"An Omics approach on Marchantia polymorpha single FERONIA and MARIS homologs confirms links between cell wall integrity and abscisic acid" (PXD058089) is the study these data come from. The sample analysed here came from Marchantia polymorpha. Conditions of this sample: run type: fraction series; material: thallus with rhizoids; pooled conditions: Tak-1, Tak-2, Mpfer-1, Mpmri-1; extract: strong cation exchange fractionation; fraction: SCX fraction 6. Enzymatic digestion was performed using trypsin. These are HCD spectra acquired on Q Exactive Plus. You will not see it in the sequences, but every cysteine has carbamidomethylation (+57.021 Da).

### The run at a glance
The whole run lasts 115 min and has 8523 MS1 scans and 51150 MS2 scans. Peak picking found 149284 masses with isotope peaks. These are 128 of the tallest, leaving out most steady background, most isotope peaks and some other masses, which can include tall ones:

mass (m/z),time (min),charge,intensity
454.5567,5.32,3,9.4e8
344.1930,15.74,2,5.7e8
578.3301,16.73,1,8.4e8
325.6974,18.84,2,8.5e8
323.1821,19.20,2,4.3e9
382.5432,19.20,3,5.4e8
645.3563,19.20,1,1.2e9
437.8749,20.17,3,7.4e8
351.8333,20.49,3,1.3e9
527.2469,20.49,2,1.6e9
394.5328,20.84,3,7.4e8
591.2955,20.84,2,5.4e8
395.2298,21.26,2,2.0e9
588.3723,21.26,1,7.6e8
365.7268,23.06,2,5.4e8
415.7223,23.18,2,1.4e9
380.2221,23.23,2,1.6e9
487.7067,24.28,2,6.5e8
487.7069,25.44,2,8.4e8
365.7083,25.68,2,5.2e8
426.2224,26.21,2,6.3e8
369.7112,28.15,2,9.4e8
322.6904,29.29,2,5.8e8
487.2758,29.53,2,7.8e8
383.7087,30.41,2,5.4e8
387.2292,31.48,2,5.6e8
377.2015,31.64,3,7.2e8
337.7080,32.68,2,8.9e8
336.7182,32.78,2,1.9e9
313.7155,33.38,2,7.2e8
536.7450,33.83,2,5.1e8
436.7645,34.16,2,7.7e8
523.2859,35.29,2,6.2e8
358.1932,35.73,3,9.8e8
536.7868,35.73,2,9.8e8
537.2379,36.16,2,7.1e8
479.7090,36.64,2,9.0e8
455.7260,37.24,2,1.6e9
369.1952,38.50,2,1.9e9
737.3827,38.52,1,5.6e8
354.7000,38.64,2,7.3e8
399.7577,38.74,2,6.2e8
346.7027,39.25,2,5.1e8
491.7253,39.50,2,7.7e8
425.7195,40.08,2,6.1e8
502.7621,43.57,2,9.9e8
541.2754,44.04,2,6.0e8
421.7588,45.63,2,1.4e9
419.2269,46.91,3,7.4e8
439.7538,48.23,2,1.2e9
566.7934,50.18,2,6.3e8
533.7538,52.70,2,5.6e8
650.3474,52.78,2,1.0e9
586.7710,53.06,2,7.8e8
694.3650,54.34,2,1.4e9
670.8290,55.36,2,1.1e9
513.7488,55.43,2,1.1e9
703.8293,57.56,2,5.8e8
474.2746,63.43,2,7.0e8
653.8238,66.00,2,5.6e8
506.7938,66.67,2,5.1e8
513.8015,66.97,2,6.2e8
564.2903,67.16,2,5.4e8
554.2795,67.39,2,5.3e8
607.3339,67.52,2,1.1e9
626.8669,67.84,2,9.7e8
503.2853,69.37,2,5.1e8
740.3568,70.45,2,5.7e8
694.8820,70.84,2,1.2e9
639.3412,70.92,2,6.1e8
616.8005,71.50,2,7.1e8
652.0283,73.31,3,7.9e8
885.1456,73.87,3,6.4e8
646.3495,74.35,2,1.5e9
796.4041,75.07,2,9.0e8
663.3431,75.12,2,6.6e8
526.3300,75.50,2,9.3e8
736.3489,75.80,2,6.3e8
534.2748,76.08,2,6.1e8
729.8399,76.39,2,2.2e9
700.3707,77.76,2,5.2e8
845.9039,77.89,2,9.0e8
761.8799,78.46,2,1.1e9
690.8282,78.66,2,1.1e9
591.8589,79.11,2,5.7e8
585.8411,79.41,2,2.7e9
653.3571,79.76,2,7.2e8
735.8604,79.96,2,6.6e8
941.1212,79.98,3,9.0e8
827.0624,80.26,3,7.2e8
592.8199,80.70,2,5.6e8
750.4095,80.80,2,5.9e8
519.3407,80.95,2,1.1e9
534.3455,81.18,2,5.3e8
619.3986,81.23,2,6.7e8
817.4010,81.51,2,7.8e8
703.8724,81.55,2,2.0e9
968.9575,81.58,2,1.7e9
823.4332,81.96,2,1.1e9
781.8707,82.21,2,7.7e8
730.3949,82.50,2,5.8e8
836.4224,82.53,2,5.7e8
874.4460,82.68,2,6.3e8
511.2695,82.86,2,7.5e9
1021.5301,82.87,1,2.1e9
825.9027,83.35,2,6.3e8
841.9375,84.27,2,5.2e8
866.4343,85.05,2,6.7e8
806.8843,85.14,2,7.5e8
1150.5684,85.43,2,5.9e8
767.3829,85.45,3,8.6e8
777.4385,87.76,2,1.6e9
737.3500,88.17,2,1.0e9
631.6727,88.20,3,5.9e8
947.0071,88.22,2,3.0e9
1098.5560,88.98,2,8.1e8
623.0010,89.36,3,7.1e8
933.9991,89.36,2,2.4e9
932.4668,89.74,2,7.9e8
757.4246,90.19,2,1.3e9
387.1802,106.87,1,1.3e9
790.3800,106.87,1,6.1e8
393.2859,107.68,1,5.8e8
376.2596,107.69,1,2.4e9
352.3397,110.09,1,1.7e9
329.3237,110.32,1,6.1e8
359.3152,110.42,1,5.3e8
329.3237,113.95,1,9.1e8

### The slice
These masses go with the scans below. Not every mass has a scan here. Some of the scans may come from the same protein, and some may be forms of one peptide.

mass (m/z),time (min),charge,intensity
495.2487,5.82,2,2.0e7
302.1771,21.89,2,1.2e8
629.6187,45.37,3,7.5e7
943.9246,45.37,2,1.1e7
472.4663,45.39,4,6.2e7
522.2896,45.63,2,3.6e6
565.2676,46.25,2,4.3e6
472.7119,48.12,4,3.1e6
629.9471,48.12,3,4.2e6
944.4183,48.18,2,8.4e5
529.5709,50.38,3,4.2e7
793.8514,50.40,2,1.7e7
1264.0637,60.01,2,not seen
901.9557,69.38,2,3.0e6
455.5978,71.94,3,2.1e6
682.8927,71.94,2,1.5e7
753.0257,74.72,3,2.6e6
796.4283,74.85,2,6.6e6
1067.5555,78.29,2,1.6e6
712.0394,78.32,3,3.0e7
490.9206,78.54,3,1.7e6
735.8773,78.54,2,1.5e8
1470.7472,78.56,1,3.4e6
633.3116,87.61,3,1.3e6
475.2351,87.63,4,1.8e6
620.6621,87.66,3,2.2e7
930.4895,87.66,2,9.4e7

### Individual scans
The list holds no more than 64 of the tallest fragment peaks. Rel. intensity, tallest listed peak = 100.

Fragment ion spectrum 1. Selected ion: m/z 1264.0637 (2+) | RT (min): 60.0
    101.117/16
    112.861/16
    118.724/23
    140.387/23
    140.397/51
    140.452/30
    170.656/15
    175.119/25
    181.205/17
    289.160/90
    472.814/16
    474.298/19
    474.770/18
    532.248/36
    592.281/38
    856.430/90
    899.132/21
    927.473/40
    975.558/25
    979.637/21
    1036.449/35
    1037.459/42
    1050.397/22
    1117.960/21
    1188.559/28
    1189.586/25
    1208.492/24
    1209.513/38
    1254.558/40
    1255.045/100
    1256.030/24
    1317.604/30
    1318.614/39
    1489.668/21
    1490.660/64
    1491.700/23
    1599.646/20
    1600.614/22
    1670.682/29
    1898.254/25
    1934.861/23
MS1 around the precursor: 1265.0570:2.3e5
Annotated peaks: y_1 at 175.119, y_2 at 289.160, y_4 at 532.248, y_7 at 856.430, y_8 at 927.473, y_11 at 1188.559, y_12 at 1317.604, y_14 at 1489.668, b_5 at 592.281, b_9 at 1036.449, b_11 at 1208.492, prec-NH3++ at 1254.558, b_9 isotope at 1037.459, y_12 isotope at 1318.614, y_14 isotope at 1490.660
Best hit: KYGQDACNVGDEGGFAPNIQDNR via the M+2 peak [probable, 90%]
Protein: phosphopyruvate hydratase (AXG93_2839s1230, A0A176VEL9)

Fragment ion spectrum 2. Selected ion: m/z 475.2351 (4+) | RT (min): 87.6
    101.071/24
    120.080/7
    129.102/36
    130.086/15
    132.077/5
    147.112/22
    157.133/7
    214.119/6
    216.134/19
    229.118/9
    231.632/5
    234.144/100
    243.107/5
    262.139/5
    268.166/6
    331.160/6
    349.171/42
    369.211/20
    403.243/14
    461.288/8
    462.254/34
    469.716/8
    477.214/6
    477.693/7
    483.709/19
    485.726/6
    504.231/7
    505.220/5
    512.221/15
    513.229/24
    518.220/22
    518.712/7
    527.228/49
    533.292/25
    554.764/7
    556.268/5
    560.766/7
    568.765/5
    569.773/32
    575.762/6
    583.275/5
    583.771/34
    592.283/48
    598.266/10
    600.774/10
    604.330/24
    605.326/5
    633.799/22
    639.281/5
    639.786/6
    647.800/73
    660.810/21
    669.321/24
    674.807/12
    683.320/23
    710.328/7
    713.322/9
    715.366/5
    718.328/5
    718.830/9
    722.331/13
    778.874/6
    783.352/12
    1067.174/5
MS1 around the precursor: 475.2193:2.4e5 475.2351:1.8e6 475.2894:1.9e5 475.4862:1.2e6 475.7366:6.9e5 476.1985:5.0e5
Annotated peaks: y_1 at 147.112, y_2 at 234.144, y_3 at 349.171, y_4 at 462.254, y_4++ at 231.632, y_5 at 533.292, y_6 at 604.330, y_11++ at 600.774, y_14++ at 722.331, y_15++ at 778.874, b_2 at 214.119, y_1-H2O at 129.102, y_1-NH3 at 130.086, y_2-H2O at 216.134, y_3-H2O at 331.160, y_7-NH3 at 715.366, y_14-H2O++ at 713.322, imm. Q at 101.071
Best hit: VNQIGSVTESIQAALDSK + a calcium ion in place of two protons (+37.947 Da) (site open) [probable, 90%]
Protein: phosphopyruvate hydratase (AXG93_2839s1230, A0A176VEL9)

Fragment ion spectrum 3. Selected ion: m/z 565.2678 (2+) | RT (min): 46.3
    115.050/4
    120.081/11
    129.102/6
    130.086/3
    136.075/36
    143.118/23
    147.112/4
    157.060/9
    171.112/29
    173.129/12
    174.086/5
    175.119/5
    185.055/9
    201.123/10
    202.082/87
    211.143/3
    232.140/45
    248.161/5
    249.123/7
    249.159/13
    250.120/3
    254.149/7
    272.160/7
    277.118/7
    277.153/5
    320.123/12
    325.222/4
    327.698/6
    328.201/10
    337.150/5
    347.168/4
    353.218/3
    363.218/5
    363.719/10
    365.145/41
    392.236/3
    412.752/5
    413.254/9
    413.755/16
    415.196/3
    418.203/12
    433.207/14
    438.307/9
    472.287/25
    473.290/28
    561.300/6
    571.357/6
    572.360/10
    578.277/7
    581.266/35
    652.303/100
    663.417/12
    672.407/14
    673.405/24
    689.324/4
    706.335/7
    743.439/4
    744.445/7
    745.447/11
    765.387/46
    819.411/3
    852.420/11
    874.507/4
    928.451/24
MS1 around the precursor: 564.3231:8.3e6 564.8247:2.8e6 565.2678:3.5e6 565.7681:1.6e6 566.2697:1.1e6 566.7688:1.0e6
Annotated peaks: y_1 at 175.119, y_2 at 232.140, y_3 at 347.168, y_4 at 418.203, y_5 at 581.266, y_6 at 652.303, y_7 at 765.387, y_8 at 928.451, b_2 at 202.082, b_3 at 365.145, b_2-NH3 at 185.055, a_2 at 174.086, a_3 at 337.150, internal YI-CO at 249.159, internal YI at 277.153, imm. Y at 136.075
Best hit: SNYIAYAN[Deamidated]GR [confident, 99%]
Protein: Anaphase-promoting complex subunit 4 WD40 domain-containing protein (AXG93_4448s1090, A0A176VCS9)

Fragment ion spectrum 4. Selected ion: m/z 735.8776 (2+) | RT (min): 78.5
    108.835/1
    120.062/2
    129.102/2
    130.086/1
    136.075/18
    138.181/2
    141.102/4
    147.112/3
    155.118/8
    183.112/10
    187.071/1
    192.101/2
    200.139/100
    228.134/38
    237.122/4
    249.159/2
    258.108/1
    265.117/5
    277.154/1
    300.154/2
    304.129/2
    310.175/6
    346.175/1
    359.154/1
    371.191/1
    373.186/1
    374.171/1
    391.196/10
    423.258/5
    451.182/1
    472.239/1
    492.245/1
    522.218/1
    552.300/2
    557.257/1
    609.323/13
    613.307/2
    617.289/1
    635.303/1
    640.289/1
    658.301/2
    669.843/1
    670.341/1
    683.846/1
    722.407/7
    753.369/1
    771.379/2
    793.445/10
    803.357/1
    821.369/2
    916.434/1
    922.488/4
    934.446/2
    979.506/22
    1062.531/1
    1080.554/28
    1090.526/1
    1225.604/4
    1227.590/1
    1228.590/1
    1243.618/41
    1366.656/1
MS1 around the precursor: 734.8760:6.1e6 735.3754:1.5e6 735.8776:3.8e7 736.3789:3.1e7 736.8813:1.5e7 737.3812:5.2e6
Annotated peaks: y_1 at 147.112, y_2 at 310.175, y_3 at 423.258, y_4 at 552.300, y_5 at 609.323, y_6 at 722.407, y_7 at 793.445, y_8 at 922.488, y_9 at 979.506, y_10 at 1080.554, y_11 at 1243.618, b_2 at 228.134, b_3 at 391.196, b_4 at 492.245, y_1-H2O at 129.102, y_1-NH3 at 130.086, y_11-H2O at 1225.604, y_11-H2O++ at 613.307, y_12-H2O++ at 669.843, y_12-NH3++ at 670.341, b_3-H2O at 373.186, b_3-NH3 at 374.171, a_2 at 200.139, internal GE at 187.071, internal YT-CO at 237.122, internal IY-CO at 249.159, internal GEA at 258.108, internal YT at 265.117, internal IY at 277.154, internal LGE at 300.154, internal TGEA at 359.154, internal GEAL at 371.191, internal YTGE at 451.182, imm. Y at 136.075
Best hit: NIYTGEALGELYK [confident, 99%]
Protein: phosphopyruvate hydratase (AXG93_2839s1230, A0A176VEL9)

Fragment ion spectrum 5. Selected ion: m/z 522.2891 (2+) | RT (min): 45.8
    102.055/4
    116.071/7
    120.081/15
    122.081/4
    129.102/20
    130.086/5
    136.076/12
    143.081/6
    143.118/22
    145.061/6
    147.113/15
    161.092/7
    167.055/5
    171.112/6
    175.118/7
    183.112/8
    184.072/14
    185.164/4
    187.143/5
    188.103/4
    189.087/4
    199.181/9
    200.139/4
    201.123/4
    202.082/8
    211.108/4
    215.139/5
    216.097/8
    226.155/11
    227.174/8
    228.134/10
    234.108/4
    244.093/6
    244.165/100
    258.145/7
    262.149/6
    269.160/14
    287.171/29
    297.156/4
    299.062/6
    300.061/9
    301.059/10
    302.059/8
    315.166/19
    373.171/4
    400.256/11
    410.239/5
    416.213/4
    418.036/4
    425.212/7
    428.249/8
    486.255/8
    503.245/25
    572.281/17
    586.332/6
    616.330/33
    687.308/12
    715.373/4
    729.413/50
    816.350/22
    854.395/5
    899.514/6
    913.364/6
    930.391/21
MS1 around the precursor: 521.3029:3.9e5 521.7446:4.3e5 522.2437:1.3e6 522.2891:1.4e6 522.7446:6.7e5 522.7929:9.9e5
Annotated peaks: y_1 at 147.113, y_2 at 244.165, y_4 at 416.213, y_5 at 503.245, y_6 at 616.330, y_7 at 729.413, y_9 at 899.514, b_2 at 145.061, b_3 at 202.082, b_4 at 315.166, b_5 at 428.249, y_1-H2O at 129.102, y_1-NH3 at 130.086, y_2-H2O at 226.155, b_3-H2O at 184.072, b_4-H2O at 297.156, b_5-H2O at 410.239, a_4 at 287.171, a_5 at 400.256, internal GI-CO at 143.118, internal GI at 171.112, internal IS-H2O at 183.112, internal IL-CO at 199.181, internal IS at 201.123, internal IL at 227.174, internal SGI at 258.145, internal ISGD at 373.171
Best hit: GSGILISGDPK [confident, 99%]
Protein: Anaphase-promoting complex subunit 4 WD40 domain-containing protein (AXG93_4448s1090, A0A176VCS9)

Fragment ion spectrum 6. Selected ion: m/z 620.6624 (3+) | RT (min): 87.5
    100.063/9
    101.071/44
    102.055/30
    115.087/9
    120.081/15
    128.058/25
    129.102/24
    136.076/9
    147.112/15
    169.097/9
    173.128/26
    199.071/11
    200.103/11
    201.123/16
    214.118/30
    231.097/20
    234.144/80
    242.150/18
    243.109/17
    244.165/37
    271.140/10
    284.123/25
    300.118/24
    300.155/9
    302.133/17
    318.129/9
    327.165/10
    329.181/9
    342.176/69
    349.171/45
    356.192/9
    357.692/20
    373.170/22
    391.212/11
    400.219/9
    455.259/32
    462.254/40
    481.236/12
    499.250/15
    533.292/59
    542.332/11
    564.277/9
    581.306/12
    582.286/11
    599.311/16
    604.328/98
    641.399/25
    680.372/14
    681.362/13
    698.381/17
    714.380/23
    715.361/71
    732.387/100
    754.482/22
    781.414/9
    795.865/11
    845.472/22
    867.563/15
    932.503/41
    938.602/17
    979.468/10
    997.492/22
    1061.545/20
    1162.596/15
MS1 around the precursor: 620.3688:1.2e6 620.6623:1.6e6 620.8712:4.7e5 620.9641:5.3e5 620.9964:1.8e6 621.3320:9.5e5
Against scan 2, the neutral mass is about 37.95 Da lighter. Recurring here: that scan's b_2, y_1, y_2, y_3, y_4, y_5 and y_6.
Annotated peaks: y_1 at 147.112, y_2 at 234.144, y_3 at 349.171, y_4 at 462.254, y_5 at 533.292, y_6 at 604.328, y_7 at 732.387, y_8 at 845.472, y_9 at 932.503, y_10 at 1061.545, y_11 at 1162.596, b_2 at 214.118, b_3 at 342.176, b_4 at 455.259, b_6 at 599.311, b_7 at 698.381, y_1-H2O at 129.102, y_7-H2O at 714.380, y_7-NH3 at 715.361, y_7-H2O++ at 357.692, b_6-H2O at 581.306, b_6-NH3 at 582.286, b_7-H2O at 680.372, b_8-H2O at 781.414, b_10-H2O at 997.492, internal VT-CO at 173.128, internal QA at 200.103, internal VT at 201.123, internal TE at 231.097, internal QI at 242.150, internal NQ at 243.109, internal QAA at 271.140, internal TES-H2O at 300.118, internal ALD at 300.155, internal TES at 318.129, internal SIQ at 329.181, internal NQI at 356.192, internal SIQA at 400.219, imm. Q at 101.071, imm. E at 102.055
Best hit: VNQIGSVTESIQAALDSK [confident, 99%]
Protein: phosphopyruvate hydratase (AXG93_2839s1230, A0A176VEL9)

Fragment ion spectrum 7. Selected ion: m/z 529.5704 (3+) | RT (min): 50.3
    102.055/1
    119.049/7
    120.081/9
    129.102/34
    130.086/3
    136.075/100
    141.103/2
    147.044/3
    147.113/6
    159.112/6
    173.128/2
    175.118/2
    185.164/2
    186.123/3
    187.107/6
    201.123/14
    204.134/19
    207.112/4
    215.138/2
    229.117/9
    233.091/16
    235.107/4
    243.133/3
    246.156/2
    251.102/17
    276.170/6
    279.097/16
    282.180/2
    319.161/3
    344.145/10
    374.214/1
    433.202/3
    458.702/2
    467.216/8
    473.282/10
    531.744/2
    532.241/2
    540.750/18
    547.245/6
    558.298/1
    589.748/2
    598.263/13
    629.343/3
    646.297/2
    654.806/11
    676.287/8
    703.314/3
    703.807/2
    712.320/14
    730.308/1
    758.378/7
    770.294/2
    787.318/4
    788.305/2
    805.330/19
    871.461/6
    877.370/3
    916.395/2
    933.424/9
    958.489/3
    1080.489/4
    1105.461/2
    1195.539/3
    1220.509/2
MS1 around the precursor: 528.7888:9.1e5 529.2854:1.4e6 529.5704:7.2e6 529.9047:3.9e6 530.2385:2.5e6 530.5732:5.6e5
Annotated peaks: y_1 at 147.113, y_2 at 204.134, y_3 at 319.161, y_4 at 433.202, y_5 at 547.245, y_6 at 676.287, y_7 at 805.330, y_8 at 933.424, y_8++ at 467.216, y_9 at 1080.489, y_9++ at 540.750, y_10++ at 598.263, y_11++ at 654.806, y_12++ at 712.320, b_2 at 279.097, y_1-H2O at 129.102, y_1-NH3 at 130.086, y_2-H2O at 186.123, y_2-NH3 at 187.107, y_7-H2O at 787.318, y_7-NH3 at 788.305, y_8-NH3 at 916.395, y_8-NH3++ at 458.702, y_9-H2O++ at 531.744, y_9-NH3++ at 532.241, y_10-NH3++ at 589.748, y_11-NH3++ at 646.297, y_12-H2O++ at 703.314, y_12-NH3++ at 703.807, a_2 at 251.102, internal DL-CO at 201.123, internal DL at 229.117, internal FK at 276.170, internal DLD at 344.145, imm. E at 102.055, imm. F at 120.081, imm. Y at 136.075
Best hit: YDLDFKEENNDGK [confident, 99%]
Protein: phosphopyruvate hydratase (AXG93_2839s1230, A0A176VEL9)

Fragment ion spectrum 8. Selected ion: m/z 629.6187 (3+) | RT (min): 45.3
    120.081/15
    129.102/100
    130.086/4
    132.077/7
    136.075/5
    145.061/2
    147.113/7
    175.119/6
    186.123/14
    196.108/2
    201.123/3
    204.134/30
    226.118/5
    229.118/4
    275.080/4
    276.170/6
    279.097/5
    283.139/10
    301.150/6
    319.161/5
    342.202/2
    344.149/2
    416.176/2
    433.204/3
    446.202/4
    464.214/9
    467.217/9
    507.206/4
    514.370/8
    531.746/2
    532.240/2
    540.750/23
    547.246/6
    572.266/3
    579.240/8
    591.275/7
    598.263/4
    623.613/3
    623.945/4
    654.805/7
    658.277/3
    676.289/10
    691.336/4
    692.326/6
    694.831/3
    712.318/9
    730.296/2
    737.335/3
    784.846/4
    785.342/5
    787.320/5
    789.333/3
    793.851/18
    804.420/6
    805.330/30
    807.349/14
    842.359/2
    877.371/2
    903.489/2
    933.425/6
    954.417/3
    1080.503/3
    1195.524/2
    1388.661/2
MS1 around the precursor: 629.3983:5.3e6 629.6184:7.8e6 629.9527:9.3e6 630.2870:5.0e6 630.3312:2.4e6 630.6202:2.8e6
Compared with scan 7, the neutral mass is about 300.14 Da heavier. The peaks in common include that scan's y_7, y_8, y_8++, y_9, y_9++, y_10++, y_11++ and y_12++. Moved by the same mass: scan 7's b_2 to 579.240 (b_5 here).
Annotated peaks: y_1 at 147.113, y_2 at 204.134, y_3 at 319.161, y_4 at 433.204, y_5 at 547.246, y_6 at 676.289, y_7 at 805.330, y_8 at 933.425, y_8++ at 467.217, y_9 at 1080.503, y_9++ at 540.750, y_10 at 1195.524, y_10++ at 598.263, y_11++ at 654.805, y_12++ at 712.318, y_13++ at 793.851, y_14+++ at 572.266, y_15+++ at 591.275, b_3 at 301.150, b_4 at 464.214, b_5 at 579.240, b_6 at 692.326, b_7 at 807.349, b_8 at 954.417, b_13++ at 784.846, b_14++ at 842.359, y_1-H2O at 129.102, y_1-NH3 at 130.086, y_2-H2O at 186.123, y_4-NH3 at 416.176, y_6-H2O at 658.277, y_7-H2O at 787.320, y_9-H2O++ at 531.746, y_9-NH3++ at 532.240, y_13-NH3++ at 785.342, b_3-H2O at 283.139, b_4-H2O at 446.202, b_7-H2O at 789.333, a_2 at 145.061, prec-H2O+++ at 623.613, prec-NH3+++ at 623.945, internal DL-CO at 201.123, internal DL at 229.118, internal FK at 276.170, internal YD at 279.097, internal YDLD at 507.206, imm. F at 120.081, imm. Y at 136.075
Best hit: DGKYDLDFKEENNDGK [confident, 99%]
Protein: phosphopyruvate hydratase (AXG93_2839s1230, A0A176VEL9)

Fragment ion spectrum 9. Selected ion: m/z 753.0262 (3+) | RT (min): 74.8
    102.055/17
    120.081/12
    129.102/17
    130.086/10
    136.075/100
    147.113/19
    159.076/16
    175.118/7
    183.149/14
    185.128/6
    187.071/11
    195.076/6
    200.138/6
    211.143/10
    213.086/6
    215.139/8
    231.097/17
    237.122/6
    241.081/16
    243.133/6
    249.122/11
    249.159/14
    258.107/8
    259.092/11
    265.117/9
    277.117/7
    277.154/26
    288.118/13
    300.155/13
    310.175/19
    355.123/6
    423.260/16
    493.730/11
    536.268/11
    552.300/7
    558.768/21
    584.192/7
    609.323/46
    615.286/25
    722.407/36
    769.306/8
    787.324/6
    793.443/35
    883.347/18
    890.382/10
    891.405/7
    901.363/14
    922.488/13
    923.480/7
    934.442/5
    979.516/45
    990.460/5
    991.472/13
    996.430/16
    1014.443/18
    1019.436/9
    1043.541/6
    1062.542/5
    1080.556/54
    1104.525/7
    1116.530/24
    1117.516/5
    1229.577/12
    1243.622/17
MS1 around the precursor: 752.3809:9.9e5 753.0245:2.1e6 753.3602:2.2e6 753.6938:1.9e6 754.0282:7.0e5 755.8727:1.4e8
Compared with scan 4, the neutral mass is about 786.32 Da heavier. The peaks in common include scan 4's y_4, y_5, y_6, y_7, y_8, y_9, y_10 and y_11. Shifted by that mass: that scan's b_2 to 1014.443 (b_9 here).
Annotated peaks: y_1 at 147.113, y_2 at 310.175, y_3 at 423.260, y_4 at 552.300, y_5 at 609.323, y_6 at 722.407, y_7 at 793.443, y_8 at 922.488, y_9 at 979.516, y_10 at 1080.556, y_11 at 1243.622, b_2 at 259.092, b_7 at 787.324, b_8 at 901.363, b_9 at 1014.443, y_1-H2O at 129.102, y_1-NH3 at 130.086, y_10-H2O at 1062.542, y_18-NH3++ at 991.472, b_2-H2O at 241.081, b_3-H2O at 355.123, b_5-H2O at 584.192, b_7-H2O at 769.306, b_8-H2O at 883.347, b_9-H2O at 996.430, a_1 at 102.055, a_2 at 231.097, internal TG at 159.076, internal AL at 185.128, internal GE at 187.071, internal EL-CO at 215.139, internal YT-CO at 237.122, internal EL at 243.133, internal IY-CO at 249.159, internal GEA at 258.107, internal YT at 265.117, internal IY at 277.154, internal TGE at 288.118, internal LGE at 300.155, imm. Y at 136.075
Best hit: EENNDGKNIYTGEALGELYK [confident, 99%]
Protein: phosphopyruvate hydratase (AXG93_2839s1230, A0A176VEL9)

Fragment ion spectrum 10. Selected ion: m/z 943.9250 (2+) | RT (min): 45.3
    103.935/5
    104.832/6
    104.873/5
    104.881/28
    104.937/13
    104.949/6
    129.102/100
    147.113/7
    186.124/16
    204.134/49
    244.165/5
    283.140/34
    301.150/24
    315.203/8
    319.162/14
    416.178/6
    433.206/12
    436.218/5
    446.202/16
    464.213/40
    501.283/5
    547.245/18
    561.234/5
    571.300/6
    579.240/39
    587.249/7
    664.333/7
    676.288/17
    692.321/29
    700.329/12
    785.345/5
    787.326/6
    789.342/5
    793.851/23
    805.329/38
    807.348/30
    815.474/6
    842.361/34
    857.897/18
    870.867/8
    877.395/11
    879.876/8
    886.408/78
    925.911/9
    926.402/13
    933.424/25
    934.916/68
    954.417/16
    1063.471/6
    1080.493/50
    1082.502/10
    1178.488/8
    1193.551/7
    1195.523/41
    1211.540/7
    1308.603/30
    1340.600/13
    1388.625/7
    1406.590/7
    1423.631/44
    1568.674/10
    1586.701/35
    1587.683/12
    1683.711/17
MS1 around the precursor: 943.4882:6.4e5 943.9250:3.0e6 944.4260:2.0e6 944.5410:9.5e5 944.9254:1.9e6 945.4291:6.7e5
The same neutral mass as scan 8, at another charge and at about the same time. Shared peaks include scan 8's y_4, y_5, y_6, y_7, y_8, y_9, y_10 and y_13++.
Annotated peaks: y_1 at 147.113, y_2 at 204.134, y_3 at 319.162, y_4 at 433.206, y_5 at 547.245, y_6 at 676.288, y_7 at 805.329, y_8 at 933.424, y_9 at 1080.493, y_10 at 1195.523, y_11 at 1308.603, y_12 at 1423.631, y_13 at 1586.701, y_13++ at 793.851, y_14++ at 857.897, y_15++ at 886.408, b_3 at 301.150, b_4 at 464.213, b_5 at 579.240, b_6 at 692.321, b_7 at 807.348, b_8 at 954.417, b_9 at 1082.502, b_11 at 1340.600, b_13 at 1568.674, b_14 at 1683.711, b_14++ at 842.361, b_15++ at 870.867, y_1-H2O at 129.102, y_2-H2O at 186.124, y_4-NH3 at 416.178, y_7-H2O at 787.326, y_9-NH3 at 1063.471, y_10-NH3 at 1178.488, y_12-NH3 at 1406.590, y_13-NH3++ at 785.345, y_15-H2O++ at 877.395, b_3-H2O at 283.140, b_4-H2O at 446.202, b_5-H2O at 561.234, b_7-H2O at 789.342, b_10-H2O at 1193.551, a_4 at 436.218, a_6 at 664.333, prec-H2O++ at 934.916
Best hit: DGKYDLDFKEENNDGK [confident, 99%]
Protein: phosphopyruvate hydratase (AXG93_2839s1230, A0A176VEL9)

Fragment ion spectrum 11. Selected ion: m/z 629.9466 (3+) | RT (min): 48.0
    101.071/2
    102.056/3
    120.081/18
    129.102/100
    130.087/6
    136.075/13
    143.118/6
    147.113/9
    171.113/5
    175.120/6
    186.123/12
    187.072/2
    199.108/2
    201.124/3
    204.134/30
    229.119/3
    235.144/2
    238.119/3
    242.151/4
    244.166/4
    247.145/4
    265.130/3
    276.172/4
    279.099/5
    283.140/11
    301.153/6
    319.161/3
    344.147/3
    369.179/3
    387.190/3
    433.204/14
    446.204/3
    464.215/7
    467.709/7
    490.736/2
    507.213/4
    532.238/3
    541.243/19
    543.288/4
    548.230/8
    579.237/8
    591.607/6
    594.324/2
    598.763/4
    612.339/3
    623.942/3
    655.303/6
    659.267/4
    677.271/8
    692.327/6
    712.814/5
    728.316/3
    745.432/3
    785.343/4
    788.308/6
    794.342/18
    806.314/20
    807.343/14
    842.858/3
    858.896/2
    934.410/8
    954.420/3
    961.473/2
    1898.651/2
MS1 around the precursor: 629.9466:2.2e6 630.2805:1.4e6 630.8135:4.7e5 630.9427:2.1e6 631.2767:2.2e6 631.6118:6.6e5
Relative to scan 10, the neutral mass is about 0.98 Da heavier. Shared peaks include that scan's b_5, b_6, b_7, b_8, y_1, y_2, y_3 and y_4. Shifted by that mass, divided by the ion's charge: scan 10's b_14++ to 842.858, y_5 to 548.230, y_6 to 677.271, y_7 to 806.314, y_8 to 934.410.
Annotated peaks: y_1 at 147.113, y_2 at 204.134, y_3 at 319.161, y_4 at 433.204, y_5 at 548.230, y_6 at 677.271, y_7 at 806.314, y_8 at 934.410, y_8++ at 467.709, y_9++ at 541.243, y_10++ at 598.763, y_11++ at 655.303, y_12++ at 712.814, y_13++ at 794.342, y_15+++ at 591.607, b_3 at 301.153, b_4 at 464.215, b_5 at 579.237, b_6 at 692.327, b_7 at 807.343, b_8 at 954.420, b_12++ at 728.316, b_13++ at 785.343, b_14++ at 842.858, y_1-H2O at 129.102, y_1-NH3 at 130.087, y_2-H2O at 186.123, y_6-H2O at 659.267, y_7-H2O at 788.308, y_9-H2O++ at 532.238, b_3-H2O at 283.140, b_4-H2O at 446.204, prec-H2O+++ at 623.942, internal DL-CO at 201.124, internal DL at 229.119, internal FK at 276.172, internal YD at 279.099, internal DLD at 344.147, imm. E at 102.056, imm. F at 120.081, imm. Y at 136.075
Best hit: DGKYDLDFKEEN[Deamidated]NDGK [confident, 98%]
Protein: phosphopyruvate hydratase (AXG93_2839s1230, A0A176VEL9)

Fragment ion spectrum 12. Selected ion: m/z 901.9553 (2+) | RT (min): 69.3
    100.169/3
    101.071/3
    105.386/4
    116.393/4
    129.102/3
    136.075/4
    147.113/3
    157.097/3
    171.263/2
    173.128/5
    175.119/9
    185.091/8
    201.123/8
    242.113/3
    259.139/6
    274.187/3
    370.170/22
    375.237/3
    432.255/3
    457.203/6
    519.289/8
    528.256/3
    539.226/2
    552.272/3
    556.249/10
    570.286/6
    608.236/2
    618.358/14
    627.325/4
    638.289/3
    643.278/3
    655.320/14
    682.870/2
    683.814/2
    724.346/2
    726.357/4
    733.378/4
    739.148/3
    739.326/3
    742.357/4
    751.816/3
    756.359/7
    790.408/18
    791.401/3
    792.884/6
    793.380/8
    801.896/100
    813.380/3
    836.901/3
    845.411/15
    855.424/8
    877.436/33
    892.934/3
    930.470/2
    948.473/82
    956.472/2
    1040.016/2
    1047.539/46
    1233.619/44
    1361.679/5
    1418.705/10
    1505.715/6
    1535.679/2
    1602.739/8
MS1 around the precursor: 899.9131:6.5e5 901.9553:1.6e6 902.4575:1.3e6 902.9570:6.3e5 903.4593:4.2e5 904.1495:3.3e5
Annotated peaks: y_1 at 175.119, y_2 at 274.187, y_3 at 375.237, y_4 at 432.255, y_5 at 519.289, y_6 at 618.358, y_7 at 733.378, y_8 at 790.408, y_9 at 877.436, y_10 at 948.473, y_11 at 1047.539, y_12 at 1233.619, y_13 at 1361.679, y_14 at 1418.705, y_15 at 1505.715, y_16++ at 801.896, y_17++ at 845.411, b_2 at 201.123, b_6 at 570.286, b_7 at 756.359, b_8 at 855.424, y_10-H2O at 930.470, y_16-H2O++ at 792.884, y_16-NH3++ at 793.380, y_17-NH3++ at 836.901, b_6-H2O at 552.272, a_2 at 173.128, internal SP-CO at 157.097, internal SP at 185.091, internal PSG at 242.113, internal PSGQ at 370.170, internal PSGQW at 556.249, internal PSGQWV at 655.320, imm. Q at 101.071
Best hit: ISPSGQWVASGDVSGTVR [confident, 99%]
Protein: Anaphase-promoting complex subunit 4 WD40 domain-containing protein (AXG93_4448s1090, A0A176VCS9)

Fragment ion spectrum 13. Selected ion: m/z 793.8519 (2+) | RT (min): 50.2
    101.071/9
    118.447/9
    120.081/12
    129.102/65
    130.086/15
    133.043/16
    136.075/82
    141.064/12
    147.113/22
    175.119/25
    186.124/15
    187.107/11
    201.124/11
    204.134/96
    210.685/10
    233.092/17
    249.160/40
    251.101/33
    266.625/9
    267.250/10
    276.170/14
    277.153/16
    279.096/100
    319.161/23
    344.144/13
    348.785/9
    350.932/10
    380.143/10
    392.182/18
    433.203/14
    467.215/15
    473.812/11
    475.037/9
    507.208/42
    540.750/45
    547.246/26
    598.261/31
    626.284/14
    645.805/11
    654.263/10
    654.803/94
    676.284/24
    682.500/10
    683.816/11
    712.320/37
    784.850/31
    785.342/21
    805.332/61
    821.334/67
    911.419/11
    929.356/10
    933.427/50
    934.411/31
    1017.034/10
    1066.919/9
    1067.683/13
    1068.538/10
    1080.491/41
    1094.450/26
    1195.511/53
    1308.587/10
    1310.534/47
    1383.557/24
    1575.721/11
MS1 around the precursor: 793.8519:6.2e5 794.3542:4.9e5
The same neutral mass as scan 7, at another charge and at about the same time. Shared peaks include scan 7's y_7, y_8, y_8++, y_9, y_9++, y_10++, y_11++ and y_12++.
Annotated peaks: y_1 at 147.113, y_2 at 204.134, y_3 at 319.161, y_4 at 433.203, y_5 at 547.246, y_6 at 676.284, y_7 at 805.332, y_8 at 933.427, y_8++ at 467.215, y_9 at 1080.491, y_9++ at 540.750, y_10 at 1195.511, y_10++ at 598.261, y_11 at 1308.587, y_11++ at 654.803, y_12++ at 712.320, b_2 at 279.096, b_3 at 392.182, b_4 at 507.208, b_7 at 911.419, b_11 at 1383.557, y_1-H2O at 129.102, y_1-NH3 at 130.086, y_2-H2O at 186.124, y_2-NH3 at 187.107, y_11-H2O++ at 645.805, a_2 at 251.101, prec-H2O++ at 784.850, prec-NH3++ at 785.342, internal FK at 276.170, internal DLD at 344.144, imm. F at 120.081, imm. Y at 136.075
Best hit: YDLDFKEENNDGK [confident, 99%]
Protein: phosphopyruvate hydratase (AXG93_2839s1230, A0A176VEL9)

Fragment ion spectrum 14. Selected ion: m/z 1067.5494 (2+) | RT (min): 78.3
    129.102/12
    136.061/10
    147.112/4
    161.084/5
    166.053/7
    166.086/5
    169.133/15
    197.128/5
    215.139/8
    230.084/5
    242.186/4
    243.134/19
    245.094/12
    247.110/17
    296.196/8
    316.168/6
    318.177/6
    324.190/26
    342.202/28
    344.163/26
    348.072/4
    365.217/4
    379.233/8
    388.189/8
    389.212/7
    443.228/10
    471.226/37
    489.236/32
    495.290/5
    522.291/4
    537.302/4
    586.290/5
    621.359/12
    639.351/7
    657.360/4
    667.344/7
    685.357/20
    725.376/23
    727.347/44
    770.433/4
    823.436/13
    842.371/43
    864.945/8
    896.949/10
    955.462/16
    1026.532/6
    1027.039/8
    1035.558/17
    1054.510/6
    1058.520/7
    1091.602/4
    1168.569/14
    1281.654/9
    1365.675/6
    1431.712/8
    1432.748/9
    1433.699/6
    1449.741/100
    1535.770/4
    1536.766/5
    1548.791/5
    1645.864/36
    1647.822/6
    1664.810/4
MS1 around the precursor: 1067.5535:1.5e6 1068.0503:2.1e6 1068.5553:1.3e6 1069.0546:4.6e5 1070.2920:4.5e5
Annotated peaks: y_1 at 147.112, y_3 at 318.177, y_4 at 389.212, y_8 at 727.347, y_9 at 842.371, y_10 at 955.462, y_12 at 1168.569, y_13 at 1281.654, y_15 at 1449.741, y_15++ at 725.376, y_17 at 1645.864, y_17++ at 823.436, y_18++ at 896.949, b_2 at 243.134, b_3 at 342.202, b_4 at 489.236, b_5 at 586.290, b_6 at 685.357, y_1-H2O at 129.102, b_3-H2O at 324.190, b_4-H2O at 471.226, b_5-CH4SO at 522.291, b_6-CH4SO at 621.359, b_6-H2O at 667.344, a_2 at 215.139, a_6 at 657.360, prec-CH4SO++ at 1035.558, internal PV-CO at 169.133, internal PV at 197.128, internal M[Oxidation]P at 245.094, internal VM[Oxidation] at 247.110, internal VM[Oxidation]P at 344.163, internal PVPA at 365.217, internal PALNV at 495.290
Best hit: ELVM[Oxidation]PVPALNVIN[Deamidated]GGSHAGNK [confident, 99%]
Protein: phosphopyruvate hydratase (AXG93_2839s1230, A0A176VEL9)

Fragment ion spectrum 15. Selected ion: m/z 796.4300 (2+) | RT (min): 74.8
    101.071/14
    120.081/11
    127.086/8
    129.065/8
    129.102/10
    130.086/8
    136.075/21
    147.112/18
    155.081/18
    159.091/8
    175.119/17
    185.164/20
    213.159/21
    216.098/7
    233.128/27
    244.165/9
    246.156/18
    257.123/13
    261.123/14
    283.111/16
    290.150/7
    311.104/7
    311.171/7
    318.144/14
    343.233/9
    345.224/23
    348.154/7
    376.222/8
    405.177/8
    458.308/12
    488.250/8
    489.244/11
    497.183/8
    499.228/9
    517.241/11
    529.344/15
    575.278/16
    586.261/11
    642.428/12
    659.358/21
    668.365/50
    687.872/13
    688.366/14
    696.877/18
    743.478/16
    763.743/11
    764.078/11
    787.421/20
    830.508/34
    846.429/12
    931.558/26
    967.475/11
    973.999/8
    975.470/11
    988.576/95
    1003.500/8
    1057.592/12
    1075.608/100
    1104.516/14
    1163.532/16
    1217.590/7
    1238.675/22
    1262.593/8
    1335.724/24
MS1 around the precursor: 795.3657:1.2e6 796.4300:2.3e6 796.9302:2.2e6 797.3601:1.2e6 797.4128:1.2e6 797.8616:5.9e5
Annotated peaks: y_1 at 175.119, y_2 at 246.156, y_3 at 345.224, y_4 at 458.308, y_5 at 529.344, y_6 at 642.428, y_7 at 743.478, y_8 at 830.508, y_9 at 931.558, y_10 at 988.576, y_11 at 1075.608, y_12 at 1238.675, y_13 at 1335.724, y_13++ at 668.365, y_14++ at 696.877, b_2 at 129.065, b_4 at 257.123, b_6 at 517.241, y_11-H2O at 1057.592, y_13-H2O++ at 659.358, y_14-H2O++ at 687.872, y_14-NH3++ at 688.366, b_6-H2O at 499.228, b_7-H2O at 586.261, a_2 at 101.071, a_6 at 489.244, prec-H2O++ at 787.421, internal GP-CO at 127.086, internal GP at 155.081, internal LV-CO at 185.164, internal LV at 213.159, internal PY-CO at 233.128, internal PY at 261.123, internal GPY at 318.144, internal PYS at 348.154, internal GPYS at 405.177, imm. Y at 136.075
Best hit: AGAGPYSGTSTLALVAR [probable, 90%]
Protein: ATP synthase subunit e, mitochondrial (Mp_4g01040, A0AAF6B519)

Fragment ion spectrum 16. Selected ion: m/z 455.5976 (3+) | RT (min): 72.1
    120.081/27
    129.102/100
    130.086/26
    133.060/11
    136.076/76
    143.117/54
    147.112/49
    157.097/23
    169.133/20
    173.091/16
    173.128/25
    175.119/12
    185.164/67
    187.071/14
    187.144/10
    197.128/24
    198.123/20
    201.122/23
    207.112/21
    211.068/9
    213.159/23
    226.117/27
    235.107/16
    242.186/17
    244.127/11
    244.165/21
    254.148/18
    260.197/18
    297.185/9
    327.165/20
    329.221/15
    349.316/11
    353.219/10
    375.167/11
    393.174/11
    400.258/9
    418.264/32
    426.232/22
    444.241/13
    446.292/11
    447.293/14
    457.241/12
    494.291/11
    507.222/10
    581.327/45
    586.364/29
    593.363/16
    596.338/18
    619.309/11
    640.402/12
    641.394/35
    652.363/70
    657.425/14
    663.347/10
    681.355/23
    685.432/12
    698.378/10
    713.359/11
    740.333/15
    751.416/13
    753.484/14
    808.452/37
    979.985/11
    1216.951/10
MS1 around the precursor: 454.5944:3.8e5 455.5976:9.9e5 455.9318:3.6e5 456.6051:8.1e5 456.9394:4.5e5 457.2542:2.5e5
Annotated peaks: y_1 at 147.112, y_2 at 260.197, y_4 at 418.264, y_5 at 581.327, y_6 at 652.363, y_8 at 808.452, b_2 at 201.122, b_5 at 444.241, y_1-H2O at 129.102, y_1-NH3 at 130.086, y_2-H2O at 242.186, y_4-H2O at 400.258, b_3-H2O at 254.148, b_5-H2O at 426.232, b_7-H2O at 596.338, a_2 at 173.128, a_3 at 244.165, internal TAA-H2O at 226.117, internal TAA at 244.127, internal AYGT at 393.174, imm. Y at 136.076
Best hit: VTAATIGVAYGTIK [confident, 99%]
Protein: ATP synthase subunit e, mitochondrial (Mp_4g01040, A0AAF6B519)

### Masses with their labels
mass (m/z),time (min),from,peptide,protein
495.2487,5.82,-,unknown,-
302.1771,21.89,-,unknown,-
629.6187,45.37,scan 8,DGKYDLDFKEENNDGK,phosphopyruvate hydratase (A0A176VEL9)
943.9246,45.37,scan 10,DGKYDLDFKEENNDGK,phosphopyruvate hydratase (A0A176VEL9)
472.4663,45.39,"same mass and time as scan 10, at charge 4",DGKYDLDFKEENNDGK,phosphopyruvate hydratase (A0A176VEL9)
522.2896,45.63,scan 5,GSGILISGDPK,Anaphase-promoting complex subunit 4 WD40 domain-containing protein (A0A176VCS9)
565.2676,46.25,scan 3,SNYIAYAN[Deamidated]GR,Anaphase-promoting complex subunit 4 WD40 domain-containing protein (A0A176VCS9)
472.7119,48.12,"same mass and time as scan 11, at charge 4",DGKYDLDFKEEN[Deamidated]NDGK,phosphopyruvate hydratase (A0A176VEL9)
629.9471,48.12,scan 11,DGKYDLDFKEEN[Deamidated]NDGK,phosphopyruvate hydratase (A0A176VEL9)
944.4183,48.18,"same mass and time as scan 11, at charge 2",DGKYDLDFKEEN[Deamidated]NDGK,phosphopyruvate hydratase (A0A176VEL9)
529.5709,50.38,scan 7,YDLDFKEENNDGK,phosphopyruvate hydratase (A0A176VEL9)
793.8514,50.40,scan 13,YDLDFKEENNDGK,phosphopyruvate hydratase (A0A176VEL9)
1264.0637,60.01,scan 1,KYGQDACNVGDEGGFAPNIQDNR via the M+2 peak,phosphopyruvate hydratase (A0A176VEL9)
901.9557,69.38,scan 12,ISPSGQWVASGDVSGTVR,Anaphase-promoting complex subunit 4 WD40 domain-containing protein (A0A176VCS9)
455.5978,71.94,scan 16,VTAATIGVAYGTIK,"ATP synthase subunit e, mitochondrial (A0AAF6B519)"
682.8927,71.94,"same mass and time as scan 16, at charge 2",VTAATIGVAYGTIK,"ATP synthase subunit e, mitochondrial (A0AAF6B519)"
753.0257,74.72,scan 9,EENNDGKNIYTGEALGELYK,phosphopyruvate hydratase (A0A176VEL9)
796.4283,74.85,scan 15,AGAGPYSGTSTLALVAR,"ATP synthase subunit e, mitochondrial (A0AAF6B519)"
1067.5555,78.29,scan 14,ELVM[Oxidation]PVPALNVIN[Deamidated]GGSHAGNK,phosphopyruvate hydratase (A0A176VEL9)
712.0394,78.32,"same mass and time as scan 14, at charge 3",ELVM[Oxidation]PVPALNVIN[Deamidated]GGSHAGNK,phosphopyruvate hydratase (A0A176VEL9)
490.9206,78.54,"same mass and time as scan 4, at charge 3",NIYTGEALGELYK,phosphopyruvate hydratase (A0A176VEL9)
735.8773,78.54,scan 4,NIYTGEALGELYK,phosphopyruvate hydratase (A0A176VEL9)
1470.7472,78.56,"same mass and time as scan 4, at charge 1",NIYTGEALGELYK,phosphopyruvate hydratase (A0A176VEL9)
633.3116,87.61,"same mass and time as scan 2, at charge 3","VNQIGSVTESIQAALDSK, carrying a calcium ion in place of two protons (+37.947 Da) at an undetermined site",phosphopyruvate hydratase (A0A176VEL9)
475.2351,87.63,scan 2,VNQIGSVTESIQAALDSK with a calcium ion in place of two protons (+37.947 Da); the site is not settled,phosphopyruvate hydratase (A0A176VEL9)
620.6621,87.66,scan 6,VNQIGSVTESIQAALDSK,phosphopyruvate hydratase (A0A176VEL9)
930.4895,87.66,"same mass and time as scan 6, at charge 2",VNQIGSVTESIQAALDSK,phosphopyruvate hydratase (A0A176VEL9)

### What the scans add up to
- Scans 1, 2, 4, 6, 7, 8, 9, 10, 11, 13 and 14: 7 peptides of phosphopyruvate hydratase (AXG93_2839s1230, A0A176VEL9). These scans cover residues 189-209, 246-268, 302-330 and 393-410 of its 479 residues.
- Scans 3, 5 and 12: 3 peptides of Anaphase-promoting complex subunit 4 WD40 domain-containing protein (AXG93_4448s1090, A0A176VCS9). These scans cover residues 17-37 and 65-82 of its 645 residues.
- Scans 15 and 16: 2 peptides of ATP synthase subunit e, mitochondrial (Mp_4g01040, A0AAF6B519). These scans cover residues 2-32 of its 50 residues.